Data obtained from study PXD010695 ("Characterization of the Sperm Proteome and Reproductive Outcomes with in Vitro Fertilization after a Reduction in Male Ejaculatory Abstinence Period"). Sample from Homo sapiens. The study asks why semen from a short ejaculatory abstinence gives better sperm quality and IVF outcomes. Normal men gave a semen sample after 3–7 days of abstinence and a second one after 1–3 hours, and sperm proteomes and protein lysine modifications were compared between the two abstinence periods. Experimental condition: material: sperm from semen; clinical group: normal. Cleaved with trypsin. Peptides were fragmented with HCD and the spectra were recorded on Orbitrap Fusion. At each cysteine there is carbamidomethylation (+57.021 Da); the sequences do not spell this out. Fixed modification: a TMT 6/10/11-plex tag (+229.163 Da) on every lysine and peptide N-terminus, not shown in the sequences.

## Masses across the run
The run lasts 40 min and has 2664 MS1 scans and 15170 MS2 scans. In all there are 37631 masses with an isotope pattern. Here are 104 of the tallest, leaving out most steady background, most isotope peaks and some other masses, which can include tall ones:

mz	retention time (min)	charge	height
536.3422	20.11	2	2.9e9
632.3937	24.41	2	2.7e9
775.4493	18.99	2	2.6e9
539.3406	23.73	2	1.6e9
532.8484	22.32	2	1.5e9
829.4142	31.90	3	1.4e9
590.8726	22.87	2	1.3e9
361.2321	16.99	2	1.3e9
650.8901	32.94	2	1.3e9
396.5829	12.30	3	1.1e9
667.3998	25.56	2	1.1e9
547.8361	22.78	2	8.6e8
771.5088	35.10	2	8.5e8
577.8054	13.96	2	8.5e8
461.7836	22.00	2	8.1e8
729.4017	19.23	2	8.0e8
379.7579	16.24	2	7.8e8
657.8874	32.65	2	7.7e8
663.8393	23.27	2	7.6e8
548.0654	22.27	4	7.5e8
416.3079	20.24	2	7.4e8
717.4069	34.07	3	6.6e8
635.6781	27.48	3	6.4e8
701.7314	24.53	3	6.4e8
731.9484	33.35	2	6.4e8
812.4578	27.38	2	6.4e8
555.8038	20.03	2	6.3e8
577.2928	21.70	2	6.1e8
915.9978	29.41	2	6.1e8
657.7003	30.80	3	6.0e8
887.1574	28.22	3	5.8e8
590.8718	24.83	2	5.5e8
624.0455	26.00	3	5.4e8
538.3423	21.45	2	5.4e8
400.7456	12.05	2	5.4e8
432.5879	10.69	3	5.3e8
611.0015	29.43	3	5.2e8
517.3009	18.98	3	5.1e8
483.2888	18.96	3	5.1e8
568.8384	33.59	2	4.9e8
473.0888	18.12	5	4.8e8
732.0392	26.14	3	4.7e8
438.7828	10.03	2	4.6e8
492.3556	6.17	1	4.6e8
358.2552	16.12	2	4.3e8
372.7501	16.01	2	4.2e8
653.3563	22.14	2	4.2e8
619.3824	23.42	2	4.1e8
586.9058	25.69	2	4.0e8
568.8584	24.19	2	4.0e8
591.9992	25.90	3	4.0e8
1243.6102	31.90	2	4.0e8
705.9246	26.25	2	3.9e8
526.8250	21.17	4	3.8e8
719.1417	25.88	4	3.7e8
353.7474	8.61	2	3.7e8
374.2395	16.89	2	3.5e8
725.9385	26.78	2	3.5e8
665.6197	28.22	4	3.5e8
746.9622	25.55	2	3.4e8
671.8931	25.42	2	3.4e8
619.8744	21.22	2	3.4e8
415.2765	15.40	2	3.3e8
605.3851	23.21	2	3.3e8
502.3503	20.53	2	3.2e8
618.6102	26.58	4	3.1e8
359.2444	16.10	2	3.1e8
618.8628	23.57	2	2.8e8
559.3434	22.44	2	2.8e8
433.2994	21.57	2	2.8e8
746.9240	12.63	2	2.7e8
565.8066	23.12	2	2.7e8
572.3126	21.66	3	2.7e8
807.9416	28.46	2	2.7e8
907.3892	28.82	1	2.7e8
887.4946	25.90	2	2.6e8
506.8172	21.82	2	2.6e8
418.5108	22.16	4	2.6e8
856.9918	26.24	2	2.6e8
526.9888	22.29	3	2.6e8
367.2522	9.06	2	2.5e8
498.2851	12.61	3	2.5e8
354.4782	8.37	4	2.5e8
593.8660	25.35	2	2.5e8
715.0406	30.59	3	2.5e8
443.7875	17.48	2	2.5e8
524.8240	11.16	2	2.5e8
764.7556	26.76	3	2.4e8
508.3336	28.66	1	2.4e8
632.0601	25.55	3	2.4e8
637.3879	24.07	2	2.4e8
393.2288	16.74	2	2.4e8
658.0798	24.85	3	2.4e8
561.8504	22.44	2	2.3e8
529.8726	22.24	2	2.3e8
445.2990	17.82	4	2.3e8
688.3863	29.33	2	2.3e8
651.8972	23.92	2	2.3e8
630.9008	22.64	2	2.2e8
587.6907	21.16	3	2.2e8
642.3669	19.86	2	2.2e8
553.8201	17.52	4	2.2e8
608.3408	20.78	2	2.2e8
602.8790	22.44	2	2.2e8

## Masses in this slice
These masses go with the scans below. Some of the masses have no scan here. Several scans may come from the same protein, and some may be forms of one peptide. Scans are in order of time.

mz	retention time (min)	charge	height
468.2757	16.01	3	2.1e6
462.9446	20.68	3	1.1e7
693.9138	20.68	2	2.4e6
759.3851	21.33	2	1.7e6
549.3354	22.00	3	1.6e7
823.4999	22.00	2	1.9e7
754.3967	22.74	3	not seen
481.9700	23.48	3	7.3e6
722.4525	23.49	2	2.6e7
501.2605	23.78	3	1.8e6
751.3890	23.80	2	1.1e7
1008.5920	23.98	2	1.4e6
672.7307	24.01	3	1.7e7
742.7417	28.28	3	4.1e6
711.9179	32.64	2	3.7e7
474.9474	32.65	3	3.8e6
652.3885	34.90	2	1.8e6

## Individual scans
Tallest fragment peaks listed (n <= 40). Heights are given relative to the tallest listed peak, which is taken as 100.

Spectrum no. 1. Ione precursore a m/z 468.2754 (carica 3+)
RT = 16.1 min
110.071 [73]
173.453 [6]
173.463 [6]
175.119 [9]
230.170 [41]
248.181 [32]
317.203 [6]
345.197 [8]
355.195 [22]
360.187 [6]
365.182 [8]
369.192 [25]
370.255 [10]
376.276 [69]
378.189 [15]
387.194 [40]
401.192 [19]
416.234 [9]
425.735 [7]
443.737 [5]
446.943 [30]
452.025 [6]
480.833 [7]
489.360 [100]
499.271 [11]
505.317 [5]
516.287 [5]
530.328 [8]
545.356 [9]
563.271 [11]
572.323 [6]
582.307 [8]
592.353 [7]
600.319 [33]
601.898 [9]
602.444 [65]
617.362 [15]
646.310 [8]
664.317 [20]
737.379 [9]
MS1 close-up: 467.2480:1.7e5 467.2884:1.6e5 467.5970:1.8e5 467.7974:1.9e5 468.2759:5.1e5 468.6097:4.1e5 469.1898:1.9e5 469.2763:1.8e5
Leading candidate: DAM(+15.99)THLIK
How sure: very strong, 99%
Interpreted peaks:
110.071 [73] immonium H
173.453 [6] n/a
173.463 [6] n/a
175.119 [9] n/a
230.170 [41] whole tag
248.181 [32] n/a
317.203 [6] a1
345.197 [8] b1
355.195 [22] n/a
360.187 [6] n/a
365.182 [8] n/a
369.192 [25] n/a
370.255 [10] y4(2+)
376.276 [69] y1
378.189 [15] n/a
387.194 [40] n/a
401.192 [19] b5(2+)
416.234 [9] b2
425.735 [7] n/a
443.737 [5] n/a
446.943 [30] prec-CH4SO(3+)
452.025 [6] n/a
480.833 [7] n/a
489.360 [100] y2
499.271 [11] b3-CH4SO
505.317 [5] n/a
516.287 [5] n/a
530.328 [8] n/a
545.356 [9] n/a
563.271 [11] b3
572.323 [6] n/a
582.307 [8] n/a
592.353 [7] n/a
600.319 [33] b4-CH4SO
601.898 [9] n/a
602.444 [65] y3
617.362 [15] n/a
646.310 [8] b4-H2O
664.317 [20] b4
737.379 [9] b5-CH4SO

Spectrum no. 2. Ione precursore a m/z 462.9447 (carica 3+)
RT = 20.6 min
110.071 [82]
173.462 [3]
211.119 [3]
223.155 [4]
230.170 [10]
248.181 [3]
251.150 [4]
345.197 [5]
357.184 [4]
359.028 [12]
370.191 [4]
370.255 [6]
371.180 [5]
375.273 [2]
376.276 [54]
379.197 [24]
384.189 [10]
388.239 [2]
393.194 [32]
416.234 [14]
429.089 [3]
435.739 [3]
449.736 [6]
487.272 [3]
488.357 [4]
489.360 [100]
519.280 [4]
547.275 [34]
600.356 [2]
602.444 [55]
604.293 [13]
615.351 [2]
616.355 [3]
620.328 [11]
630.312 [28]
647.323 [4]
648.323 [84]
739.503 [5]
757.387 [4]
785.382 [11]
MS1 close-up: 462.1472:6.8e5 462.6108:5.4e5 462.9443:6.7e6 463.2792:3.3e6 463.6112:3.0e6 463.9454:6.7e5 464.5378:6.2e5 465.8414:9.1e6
Compared with scan 1, this peptide measures about 15.99 Da lighter. The peaks in common include that scan's b1, b2, y1, y2, y3 and y4(2+). Shifted by that mass, divided by the ion's charge: that scan's b3 to 547.275, b4 to 648.323, b5(2+) to 393.194.
Leading candidate: DAMTHLIK
How sure: very strong, 99%
Interpreted peaks:
110.071 [82] immonium H
173.462 [3] n/a
211.119 [3] n/a
223.155 [4] int. HL-CO
230.170 [10] whole tag
248.181 [3] n/a
251.150 [4] int. HL
345.197 [5] b1
357.184 [4] n/a
359.028 [12] n/a
370.191 [4] n/a
370.255 [6] y4(2+)
371.180 [5] n/a
375.273 [2] n/a
376.276 [54] y1
379.197 [24] n/a
384.189 [10] b5-H2O(2+)
388.239 [2] a2
393.194 [32] b5(2+)
416.234 [14] b2
429.089 [3] n/a
435.739 [3] n/a
449.736 [6] b6(2+)
487.272 [3] n/a
488.357 [4] n/a
489.360 [100] y2
519.280 [4] a3
547.275 [34] b3
600.356 [2] n/a
602.444 [55] y3
604.293 [13] n/a
615.351 [2] n/a
616.355 [3] n/a
620.328 [11] a4
630.312 [28] b4-H2O
647.323 [4] n/a
648.323 [84] b4
739.503 [5] y4
757.387 [4] a5
785.382 [11] b5

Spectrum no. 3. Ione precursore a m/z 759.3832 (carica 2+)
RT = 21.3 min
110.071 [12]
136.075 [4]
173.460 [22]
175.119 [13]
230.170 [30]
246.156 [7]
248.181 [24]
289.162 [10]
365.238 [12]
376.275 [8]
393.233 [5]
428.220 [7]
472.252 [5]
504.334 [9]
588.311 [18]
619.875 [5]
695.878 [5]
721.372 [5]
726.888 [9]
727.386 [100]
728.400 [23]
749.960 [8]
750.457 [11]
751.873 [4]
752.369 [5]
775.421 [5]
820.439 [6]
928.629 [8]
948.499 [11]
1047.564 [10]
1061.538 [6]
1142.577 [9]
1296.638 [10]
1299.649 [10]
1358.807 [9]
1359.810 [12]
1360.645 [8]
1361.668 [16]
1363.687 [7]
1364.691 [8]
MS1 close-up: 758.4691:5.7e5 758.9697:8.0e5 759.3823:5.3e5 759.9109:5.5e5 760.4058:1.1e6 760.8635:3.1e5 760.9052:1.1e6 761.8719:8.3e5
Leading candidate: YM(+15.99)IGEVQYGGR
How sure: strong, 90%
Interpreted peaks:
110.071 [12] n/a
136.075 [4] immonium Y
173.460 [22] n/a
175.119 [13] y1
230.170 [30] whole tag
246.156 [7] n/a
248.181 [24] n/a
289.162 [10] y3
365.238 [12] a1
376.275 [8] n/a
393.233 [5] b1
428.220 [7] n/a
472.252 [5] n/a
504.334 [9] n/a
588.311 [18] n/a
619.875 [5] n/a
695.878 [5] n/a
721.372 [5] n/a
726.888 [9] n/a
727.386 [100] prec-CH4SO(2+)
728.400 [23] n/a
749.960 [8] n/a
750.457 [11] n/a
751.873 [4] n/a
752.369 [5] n/a
775.421 [5] b5-CH4SO
820.439 [6] n/a
928.629 [8] n/a
948.499 [11] n/a
1047.564 [10] n/a
1061.538 [6] y10-CH4SO
1142.577 [9] n/a
1296.638 [10] n/a
1299.649 [10] n/a
1358.807 [9] n/a
1359.810 [12] n/a
1360.645 [8] n/a
1361.668 [16] n/a
1363.687 [7] n/a
1364.691 [8] n/a

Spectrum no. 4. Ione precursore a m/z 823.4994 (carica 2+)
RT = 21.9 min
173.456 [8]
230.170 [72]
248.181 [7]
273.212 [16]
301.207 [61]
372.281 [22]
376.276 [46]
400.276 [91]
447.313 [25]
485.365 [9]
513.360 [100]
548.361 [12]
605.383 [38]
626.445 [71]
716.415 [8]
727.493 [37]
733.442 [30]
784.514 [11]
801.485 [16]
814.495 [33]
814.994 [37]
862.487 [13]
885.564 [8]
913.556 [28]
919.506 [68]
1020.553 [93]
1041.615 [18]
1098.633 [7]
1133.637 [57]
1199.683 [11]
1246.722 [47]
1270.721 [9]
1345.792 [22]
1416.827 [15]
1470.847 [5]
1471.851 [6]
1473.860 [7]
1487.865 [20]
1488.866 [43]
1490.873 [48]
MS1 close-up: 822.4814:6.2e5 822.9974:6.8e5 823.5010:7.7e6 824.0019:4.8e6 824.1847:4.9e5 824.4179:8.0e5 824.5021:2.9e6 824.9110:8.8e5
Leading candidate: AVLLTGEQGTAK
How sure: very strong, 99%
Interpreted peaks:
173.456 [8] n/a
230.170 [72] whole tag
248.181 [7] n/a
273.212 [16] a1
301.207 [61] b1
372.281 [22] a2
376.276 [46] y1
400.276 [91] b2
447.313 [25] y2
485.365 [9] a3
513.360 [100] b3
548.361 [12] y3
605.383 [38] y4
626.445 [71] b4
716.415 [8] y5-NH3
727.493 [37] b5
733.442 [30] y5
784.514 [11] b6
801.485 [16] n/a
814.495 [33] prec-H2O(2+)
814.994 [37] prec-H2O(2+) iso1
862.487 [13] y6
885.564 [8] a7
913.556 [28] b7
919.506 [68] y7
1020.553 [93] y8
1041.615 [18] b8
1098.633 [7] b9
1133.637 [57] y9
1199.683 [11] b10
1246.722 [47] y10
1270.721 [9] b11
1345.792 [22] y11
1416.827 [15] n/a
1470.847 [5] n/a
1471.851 [6] n/a
1473.860 [7] n/a
1487.865 [20] n/a
1488.866 [43] n/a
1490.873 [48] n/a

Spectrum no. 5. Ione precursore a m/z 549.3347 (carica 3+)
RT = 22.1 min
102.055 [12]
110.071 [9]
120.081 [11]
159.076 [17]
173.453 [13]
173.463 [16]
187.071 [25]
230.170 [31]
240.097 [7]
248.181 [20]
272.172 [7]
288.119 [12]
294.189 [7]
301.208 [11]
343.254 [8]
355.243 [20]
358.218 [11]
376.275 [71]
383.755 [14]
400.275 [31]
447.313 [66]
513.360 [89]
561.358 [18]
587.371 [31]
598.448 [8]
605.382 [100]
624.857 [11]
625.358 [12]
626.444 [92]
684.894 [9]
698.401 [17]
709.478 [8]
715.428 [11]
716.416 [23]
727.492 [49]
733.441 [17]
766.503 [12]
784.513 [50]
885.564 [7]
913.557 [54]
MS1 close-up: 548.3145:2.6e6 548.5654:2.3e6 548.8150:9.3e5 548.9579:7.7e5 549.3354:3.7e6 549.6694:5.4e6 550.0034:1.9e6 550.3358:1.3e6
Same neutral mass as scan 4, in a different charge state and at about the same time. The peaks in common include that scan's b4, b5, b6, b7, y1, y2, y4 and y5.
Leading candidate: AVLLTGEQGTAK
How sure: very strong, 99%
Interpreted peaks:
102.055 [12] immonium E
110.071 [9] n/a
120.081 [11] n/a
159.076 [17] int. TG
173.453 [13] n/a
173.463 [16] n/a
187.071 [25] int. GE
230.170 [31] whole tag
240.097 [7] n/a
248.181 [20] n/a
272.172 [7] n/a
288.119 [12] int. TGE
294.189 [7] y4-H2O(2+)
301.208 [11] b1
343.254 [8] n/a
355.243 [20] n/a
358.218 [11] y5-H2O(2+)
376.275 [71] y1
383.755 [14] n/a
400.275 [31] b2
447.313 [66] y2
513.360 [89] b3
561.358 [18] n/a
587.371 [31] y4-H2O
598.448 [8] a4
605.382 [100] y4
624.857 [11] n/a
625.358 [12] n/a
626.444 [92] b4
684.894 [9] n/a
698.401 [17] n/a
709.478 [8] b5-H2O
715.428 [11] y5-H2O
716.416 [23] y5-NH3
727.492 [49] b5
733.441 [17] y5
766.503 [12] b6-H2O
784.513 [50] b6
885.564 [7] a7
913.557 [54] b7

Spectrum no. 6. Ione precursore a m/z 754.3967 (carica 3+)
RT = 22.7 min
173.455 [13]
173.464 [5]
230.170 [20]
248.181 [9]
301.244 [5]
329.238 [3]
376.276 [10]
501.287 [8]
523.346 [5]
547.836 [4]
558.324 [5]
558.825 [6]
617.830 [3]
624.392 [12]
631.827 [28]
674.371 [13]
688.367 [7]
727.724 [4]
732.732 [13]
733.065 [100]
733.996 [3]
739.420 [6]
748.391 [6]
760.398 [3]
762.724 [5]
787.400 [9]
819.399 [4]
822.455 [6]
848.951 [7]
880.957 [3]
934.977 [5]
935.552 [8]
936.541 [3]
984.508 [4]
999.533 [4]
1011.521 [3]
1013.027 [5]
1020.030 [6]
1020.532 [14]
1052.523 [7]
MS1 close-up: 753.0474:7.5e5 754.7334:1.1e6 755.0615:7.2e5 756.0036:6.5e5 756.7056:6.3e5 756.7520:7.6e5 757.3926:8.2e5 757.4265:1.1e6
Leading candidate: VGDKECDIM(+15.99)DTFK
How sure: very strong, 99%
Interpreted peaks:
173.455 [13] n/a
173.464 [5] n/a
230.170 [20] whole tag
248.181 [9] n/a
301.244 [5] a1
329.238 [3] b1
376.276 [10] y1
501.287 [8] b3
523.346 [5] y2
547.836 [4] n/a
558.324 [5] n/a
558.825 [6] n/a
617.830 [3] n/a
624.392 [12] y3
631.827 [28] b7(2+)
674.371 [13] n/a
688.367 [7] b8(2+)
727.724 [4] n/a
732.732 [13] n/a
733.065 [100] prec-CH4SO(3+)
733.996 [3] n/a
739.420 [6] y4
748.391 [6] prec-H2O(3+)
760.398 [3] n/a
762.724 [5] n/a
787.400 [9] n/a
819.399 [4] b10(2+)
822.455 [6] y5-CH4SO
848.951 [7] y10-CH4SO(2+)
880.957 [3] y10(2+)
934.977 [5] n/a
935.552 [8] n/a
936.541 [3] n/a
984.508 [4] n/a
999.533 [4] y6
1011.521 [3] n/a
1013.027 [5] n/a
1020.030 [6] n/a
1020.532 [14] n/a
1052.523 [7] n/a

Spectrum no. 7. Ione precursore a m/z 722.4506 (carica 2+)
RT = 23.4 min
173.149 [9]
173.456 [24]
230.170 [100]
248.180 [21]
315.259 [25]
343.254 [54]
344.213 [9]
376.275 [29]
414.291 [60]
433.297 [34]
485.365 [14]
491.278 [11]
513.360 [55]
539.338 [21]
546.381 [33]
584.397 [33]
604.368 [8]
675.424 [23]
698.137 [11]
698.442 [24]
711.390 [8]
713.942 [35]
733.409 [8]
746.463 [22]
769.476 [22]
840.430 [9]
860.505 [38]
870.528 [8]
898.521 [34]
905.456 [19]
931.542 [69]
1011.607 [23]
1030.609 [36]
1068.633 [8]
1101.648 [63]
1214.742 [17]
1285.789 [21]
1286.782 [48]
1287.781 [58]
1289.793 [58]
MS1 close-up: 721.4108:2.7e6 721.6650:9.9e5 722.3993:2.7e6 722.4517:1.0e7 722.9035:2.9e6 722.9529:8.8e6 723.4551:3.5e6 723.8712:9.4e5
Leading candidate: LAVANAELGK
How sure: very strong, 99%
Interpreted peaks:
173.149 [9] n/a
173.456 [24] n/a
230.170 [100] whole tag
248.180 [21] n/a
315.259 [25] a1
343.254 [54] b1
344.213 [9] n/a
376.275 [29] y1
414.291 [60] b2
433.297 [34] y2
485.365 [14] a3
491.278 [11] n/a
513.360 [55] b3
539.338 [21] n/a
546.381 [33] y3
584.397 [33] b4
604.368 [8] n/a
675.424 [23] y4
698.137 [11] n/a
698.442 [24] b5
711.390 [8] n/a
713.942 [35] prec-NH3(2+)
733.409 [8] n/a
746.463 [22] y5
769.476 [22] b6
840.430 [9] n/a
860.505 [38] y6
870.528 [8] a7
898.521 [34] b7
905.456 [19] n/a
931.542 [69] y7
1011.607 [23] b8
1030.609 [36] y8
1068.633 [8] b9
1101.648 [63] y9
1214.742 [17] n/a
1285.789 [21] n/a
1286.782 [48] n/a
1287.781 [58] n/a
1289.793 [58] n/a
Probable second peptide in the scan: NFIEGDYK (2+), giving y2 539.338, b3 604.368, y4 711.390, b4 733.409, y5 840.430, b6 905.456

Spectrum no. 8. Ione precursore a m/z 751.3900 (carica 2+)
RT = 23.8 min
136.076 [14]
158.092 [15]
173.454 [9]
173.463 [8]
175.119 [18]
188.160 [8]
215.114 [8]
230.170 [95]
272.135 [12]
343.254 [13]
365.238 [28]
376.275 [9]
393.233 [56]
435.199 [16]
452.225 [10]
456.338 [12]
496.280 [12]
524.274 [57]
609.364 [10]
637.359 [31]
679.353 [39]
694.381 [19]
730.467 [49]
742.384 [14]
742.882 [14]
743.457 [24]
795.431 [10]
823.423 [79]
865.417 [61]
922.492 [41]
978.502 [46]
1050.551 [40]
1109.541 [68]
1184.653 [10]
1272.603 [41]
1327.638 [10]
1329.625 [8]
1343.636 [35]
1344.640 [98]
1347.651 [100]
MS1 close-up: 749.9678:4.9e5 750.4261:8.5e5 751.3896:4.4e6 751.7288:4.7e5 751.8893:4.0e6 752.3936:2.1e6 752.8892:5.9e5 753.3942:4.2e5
Leading candidate: YMIGEVQYGGR
How sure: very strong, 99%
Interpreted peaks:
136.076 [14] immonium Y
158.092 [15] y1-NH3
173.454 [9] n/a
173.463 [8] n/a
175.119 [18] y1
188.160 [8] n/a
215.114 [8] y2-NH3
230.170 [95] whole tag
272.135 [12] y3-NH3
343.254 [13] n/a
365.238 [28] a1
376.275 [9] n/a
393.233 [56] b1
435.199 [16] y4-NH3
452.225 [10] y4
456.338 [12] n/a
496.280 [12] a2
524.274 [57] b2
609.364 [10] a3
637.359 [31] b3
679.353 [39] y6
694.381 [19] b4
730.467 [49] n/a
742.384 [14] prec-H2O(2+)
742.882 [14] prec-NH3(2+)
743.457 [24] n/a
795.431 [10] a5
823.423 [79] b5
865.417 [61] y8
922.492 [41] b6
978.502 [46] y9
1050.551 [40] b7
1109.541 [68] y10
1184.653 [10] n/a
1272.603 [41] n/a
1327.638 [10] n/a
1329.625 [8] n/a
1343.636 [35] n/a
1344.640 [98] n/a
1347.651 [100] n/a

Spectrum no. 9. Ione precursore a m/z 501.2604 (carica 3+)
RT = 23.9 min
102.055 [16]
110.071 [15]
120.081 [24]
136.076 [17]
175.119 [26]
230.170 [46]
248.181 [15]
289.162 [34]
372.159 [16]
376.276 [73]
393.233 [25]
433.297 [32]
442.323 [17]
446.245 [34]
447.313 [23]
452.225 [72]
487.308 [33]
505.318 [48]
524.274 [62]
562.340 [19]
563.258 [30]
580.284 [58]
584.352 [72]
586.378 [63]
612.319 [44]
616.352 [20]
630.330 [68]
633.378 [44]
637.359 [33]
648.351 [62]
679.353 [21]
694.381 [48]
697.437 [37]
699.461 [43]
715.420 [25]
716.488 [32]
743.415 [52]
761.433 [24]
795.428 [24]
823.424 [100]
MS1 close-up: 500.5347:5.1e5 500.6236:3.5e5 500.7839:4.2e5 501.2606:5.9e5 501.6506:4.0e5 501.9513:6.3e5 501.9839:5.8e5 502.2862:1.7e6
Same neutral mass as scan 8, at another charge and at about the same time. Shared peaks include scan 8's b1, b2, b3, b4, b5, y1, y4 and y6.
Leading candidate: YMIGEVQYGGR
How sure: very strong, 99%
Interpreted peaks:
102.055 [16] immonium E
110.071 [15] n/a
120.081 [24] n/a
136.076 [17] immonium Y
175.119 [26] y1
230.170 [46] whole tag
248.181 [15] n/a
289.162 [34] y3
372.159 [16] n/a
376.276 [73] n/a
393.233 [25] b1
433.297 [32] n/a
442.323 [17] n/a
446.245 [34] n/a
447.313 [23] n/a
452.225 [72] y4
487.308 [33] n/a
505.318 [48] n/a
524.274 [62] b2
562.340 [19] n/a
563.258 [30] y5-NH3
580.284 [58] y5
584.352 [72] n/a
586.378 [63] n/a
612.319 [44] n/a
616.352 [20] n/a
630.330 [68] n/a
633.378 [44] n/a
637.359 [33] b3
648.351 [62] n/a
679.353 [21] y6
694.381 [48] b4
697.437 [37] n/a
699.461 [43] n/a
715.420 [25] n/a
716.488 [32] n/a
743.415 [52] n/a
761.433 [24] n/a
795.428 [24] a5
823.424 [100] b5

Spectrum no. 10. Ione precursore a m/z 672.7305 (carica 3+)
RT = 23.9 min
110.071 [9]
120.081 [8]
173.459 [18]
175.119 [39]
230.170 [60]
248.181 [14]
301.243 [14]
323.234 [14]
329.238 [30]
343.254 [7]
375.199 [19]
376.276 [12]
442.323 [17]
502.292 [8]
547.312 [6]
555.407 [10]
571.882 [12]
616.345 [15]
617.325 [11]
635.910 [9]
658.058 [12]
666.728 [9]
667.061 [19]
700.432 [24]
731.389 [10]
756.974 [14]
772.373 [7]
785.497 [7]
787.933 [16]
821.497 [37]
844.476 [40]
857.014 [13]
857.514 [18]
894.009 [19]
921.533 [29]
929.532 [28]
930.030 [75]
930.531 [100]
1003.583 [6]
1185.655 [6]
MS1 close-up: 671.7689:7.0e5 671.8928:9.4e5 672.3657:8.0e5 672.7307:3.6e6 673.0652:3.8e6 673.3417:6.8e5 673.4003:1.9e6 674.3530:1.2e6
Leading candidate: VILTEKQELEAER
How sure: very strong, 99%
Interpreted peaks:
110.071 [9] n/a
120.081 [8] n/a
173.459 [18] n/a
175.119 [39] y1
230.170 [60] whole tag
248.181 [14] n/a
301.243 [14] a1
323.234 [14] n/a
329.238 [30] b1
343.254 [7] n/a
375.199 [19] y3
376.276 [12] n/a
442.323 [17] b2
502.292 [8] n/a
547.312 [6] n/a
555.407 [10] b3
571.882 [12] b6(2+)
616.345 [15] y8(2+)
617.325 [11] y5
635.910 [9] b7(2+)
658.058 [12] n/a
666.728 [9] prec-H2O(3+)
667.061 [19] prec-H2O(3+) iso1
700.432 [24] b8(2+)
731.389 [10] y10(2+)
756.974 [14] b9(2+)
772.373 [7] n/a
785.497 [7] b5
787.933 [16] y11(2+)
821.497 [37] b10(2+)
844.476 [40] y12(2+)
857.014 [13] b11(2+)
857.514 [18] b11(2+) iso1
894.009 [19] n/a
921.533 [29] b12(2+)
929.532 [28] n/a
930.030 [75] n/a
930.531 [100] n/a
1003.583 [6] n/a
1185.655 [6] n/a

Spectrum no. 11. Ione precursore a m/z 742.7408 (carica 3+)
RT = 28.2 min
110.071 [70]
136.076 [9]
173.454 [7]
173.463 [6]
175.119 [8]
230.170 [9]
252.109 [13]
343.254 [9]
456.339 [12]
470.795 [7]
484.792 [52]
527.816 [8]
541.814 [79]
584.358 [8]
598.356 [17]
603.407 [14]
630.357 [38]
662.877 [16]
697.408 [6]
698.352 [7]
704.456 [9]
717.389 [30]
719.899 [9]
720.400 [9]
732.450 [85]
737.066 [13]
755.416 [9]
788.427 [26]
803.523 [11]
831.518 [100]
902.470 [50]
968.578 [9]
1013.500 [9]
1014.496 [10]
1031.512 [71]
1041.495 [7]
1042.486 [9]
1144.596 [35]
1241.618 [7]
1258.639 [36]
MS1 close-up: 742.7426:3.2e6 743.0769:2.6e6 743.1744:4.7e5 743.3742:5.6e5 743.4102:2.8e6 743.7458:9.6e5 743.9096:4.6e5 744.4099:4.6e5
Leading candidate: LLFEVHNIENASPATVSR
How sure: very strong, 99%
Interpreted peaks:
110.071 [70] immonium H
136.076 [9] n/a
173.454 [7] n/a
173.463 [6] n/a
175.119 [8] y1
230.170 [9] whole tag
252.109 [13] int. HN
343.254 [9] b1
456.339 [12] b2
470.795 [7] n/a
484.792 [52] b6(2+)
527.816 [8] n/a
541.814 [79] b7(2+)
584.358 [8] n/a
598.356 [17] b8(2+)
603.407 [14] b3
630.357 [38] y6
662.877 [16] b9(2+)
697.408 [6] n/a
698.352 [7] y13(2+)
704.456 [9] a4
717.389 [30] y7
719.899 [9] b10(2+)
720.400 [9] b10(2+) iso1
732.450 [85] b4
737.066 [13] prec-NH3(3+)
755.416 [9] b11(2+)
788.427 [26] y8
803.523 [11] a5
831.518 [100] b5
902.470 [50] y9
968.578 [9] b6
1013.500 [9] y10-H2O
1014.496 [10] y10-H2O iso1
1031.512 [71] y10
1041.495 [7] n/a
1042.486 [9] n/a
1144.596 [35] y11
1241.618 [7] y12-NH3
1258.639 [36] y12

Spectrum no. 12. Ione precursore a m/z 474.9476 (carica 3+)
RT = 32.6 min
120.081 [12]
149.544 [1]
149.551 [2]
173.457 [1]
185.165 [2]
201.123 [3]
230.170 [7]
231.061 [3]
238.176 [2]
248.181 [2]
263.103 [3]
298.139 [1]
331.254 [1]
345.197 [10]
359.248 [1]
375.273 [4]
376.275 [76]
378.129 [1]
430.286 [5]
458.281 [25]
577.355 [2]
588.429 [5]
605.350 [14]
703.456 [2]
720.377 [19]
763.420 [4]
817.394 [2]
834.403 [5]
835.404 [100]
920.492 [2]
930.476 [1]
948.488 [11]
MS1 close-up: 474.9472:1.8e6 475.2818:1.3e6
Leading candidate: DIFDDLVK
How sure: very strong, 99%
Interpreted peaks:
120.081 [12] immonium F
149.544 [1] n/a
149.551 [2] n/a
173.457 [1] n/a
185.165 [2] n/a
201.123 [3] n/a
230.170 [7] whole tag
231.061 [3] int. DD
238.176 [2] y2(2+)
248.181 [2] n/a
263.103 [3] int. FD
298.139 [1] n/a
331.254 [1] n/a
345.197 [10] b1
359.248 [1] y1-NH3
375.273 [4] n/a
376.275 [76] y1
378.129 [1] int. FDD
430.286 [5] a2
458.281 [25] b2
577.355 [2] a3
588.429 [5] y3
605.350 [14] b3
703.456 [2] y4
720.377 [19] b4
763.420 [4] n/a
817.394 [2] b5-H2O
834.403 [5] n/a
835.404 [100] b5
920.492 [2] a6
930.476 [1] b6-H2O
948.488 [11] b6

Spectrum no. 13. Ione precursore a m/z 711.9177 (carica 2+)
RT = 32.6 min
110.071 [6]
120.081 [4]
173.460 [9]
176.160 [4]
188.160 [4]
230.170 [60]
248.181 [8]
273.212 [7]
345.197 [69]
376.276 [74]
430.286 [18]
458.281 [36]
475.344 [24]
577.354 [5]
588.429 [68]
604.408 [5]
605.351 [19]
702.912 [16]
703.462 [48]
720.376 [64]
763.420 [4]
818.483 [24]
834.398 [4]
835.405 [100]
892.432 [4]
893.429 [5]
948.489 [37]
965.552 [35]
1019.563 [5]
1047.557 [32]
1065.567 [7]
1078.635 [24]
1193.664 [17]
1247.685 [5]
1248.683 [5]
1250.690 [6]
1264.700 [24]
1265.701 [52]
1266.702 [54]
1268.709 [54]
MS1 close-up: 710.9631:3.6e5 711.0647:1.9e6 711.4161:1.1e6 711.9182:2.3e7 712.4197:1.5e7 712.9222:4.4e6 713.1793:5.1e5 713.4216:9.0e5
Same neutral mass as scan 12, at another charge and at about the same time. The peaks in common include that scan's b2, b3, b4, b5, b6, y1, y3 and y4.
Leading candidate: DIFDDLVK
How sure: very strong, 99%
Interpreted peaks:
110.071 [6] n/a
120.081 [4] immonium F
173.460 [9] n/a
176.160 [4] n/a
188.160 [4] n/a
230.170 [60] whole tag
248.181 [8] n/a
273.212 [7] n/a
345.197 [69] b1
376.276 [74] y1
430.286 [18] a2
458.281 [36] b2
475.344 [24] y2
577.354 [5] a3
588.429 [68] y3
604.408 [5] n/a
605.351 [19] b3
702.912 [16] prec-H2O(2+)
703.462 [48] y4
720.376 [64] b4
763.420 [4] n/a
818.483 [24] y5
834.398 [4] n/a
835.405 [100] b5
892.432 [4] n/a
893.429 [5] n/a
948.489 [37] b6
965.552 [35] y6
1019.563 [5] a7
1047.557 [32] b7
1065.567 [7] n/a
1078.635 [24] y7
1193.664 [17] n/a
1247.685 [5] n/a
1248.683 [5] n/a
1250.690 [6] n/a
1264.700 [24] n/a
1265.701 [52] n/a
1266.702 [54] n/a
1268.709 [54] n/a

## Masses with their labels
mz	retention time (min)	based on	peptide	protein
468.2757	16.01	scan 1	DAM(+15.99)THLIK	DNAH8
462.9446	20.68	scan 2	DAMTHLIK	DNAH8
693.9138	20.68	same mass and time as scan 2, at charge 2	DAMTHLIK	DNAH8
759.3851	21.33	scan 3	YM(+15.99)IGEVQYGGR	DNAH8
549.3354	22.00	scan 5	AVLLTGEQGTAK	DNAH8
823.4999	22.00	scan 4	AVLLTGEQGTAK	DNAH8
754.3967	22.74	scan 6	VGDKECDIM(+15.99)DTFK	DNAH8
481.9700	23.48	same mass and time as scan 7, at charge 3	LAVANAELGK	DNAH8
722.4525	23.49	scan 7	LAVANAELGK	DNAH8
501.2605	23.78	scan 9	YMIGEVQYGGR	DNAH8
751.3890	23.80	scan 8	YMIGEVQYGGR	DNAH8
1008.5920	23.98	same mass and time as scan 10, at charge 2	VILTEKQELEAER	DNAH8
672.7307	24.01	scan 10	VILTEKQELEAER	DNAH8
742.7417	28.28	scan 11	LLFEVHNIENASPATVSR	DNAH8
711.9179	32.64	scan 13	DIFDDLVK	DNAH8
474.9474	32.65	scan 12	DIFDDLVK	DNAH8
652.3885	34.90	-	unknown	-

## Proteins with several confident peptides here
- Scans 1, 2, 3, 4, 5, 6, 7, 8, 9, 10, 11, 12 and 13: 8 peptides of Dynein axonemal heavy chain 8 (DNAH8, Q96JB1). These scans cover residues 1764-1771, 2241-2258, 2451-2462, 2797-2804, 3301-3310, 3544-3556, 3596-3608 and 4109-4119 of its 4490 residues.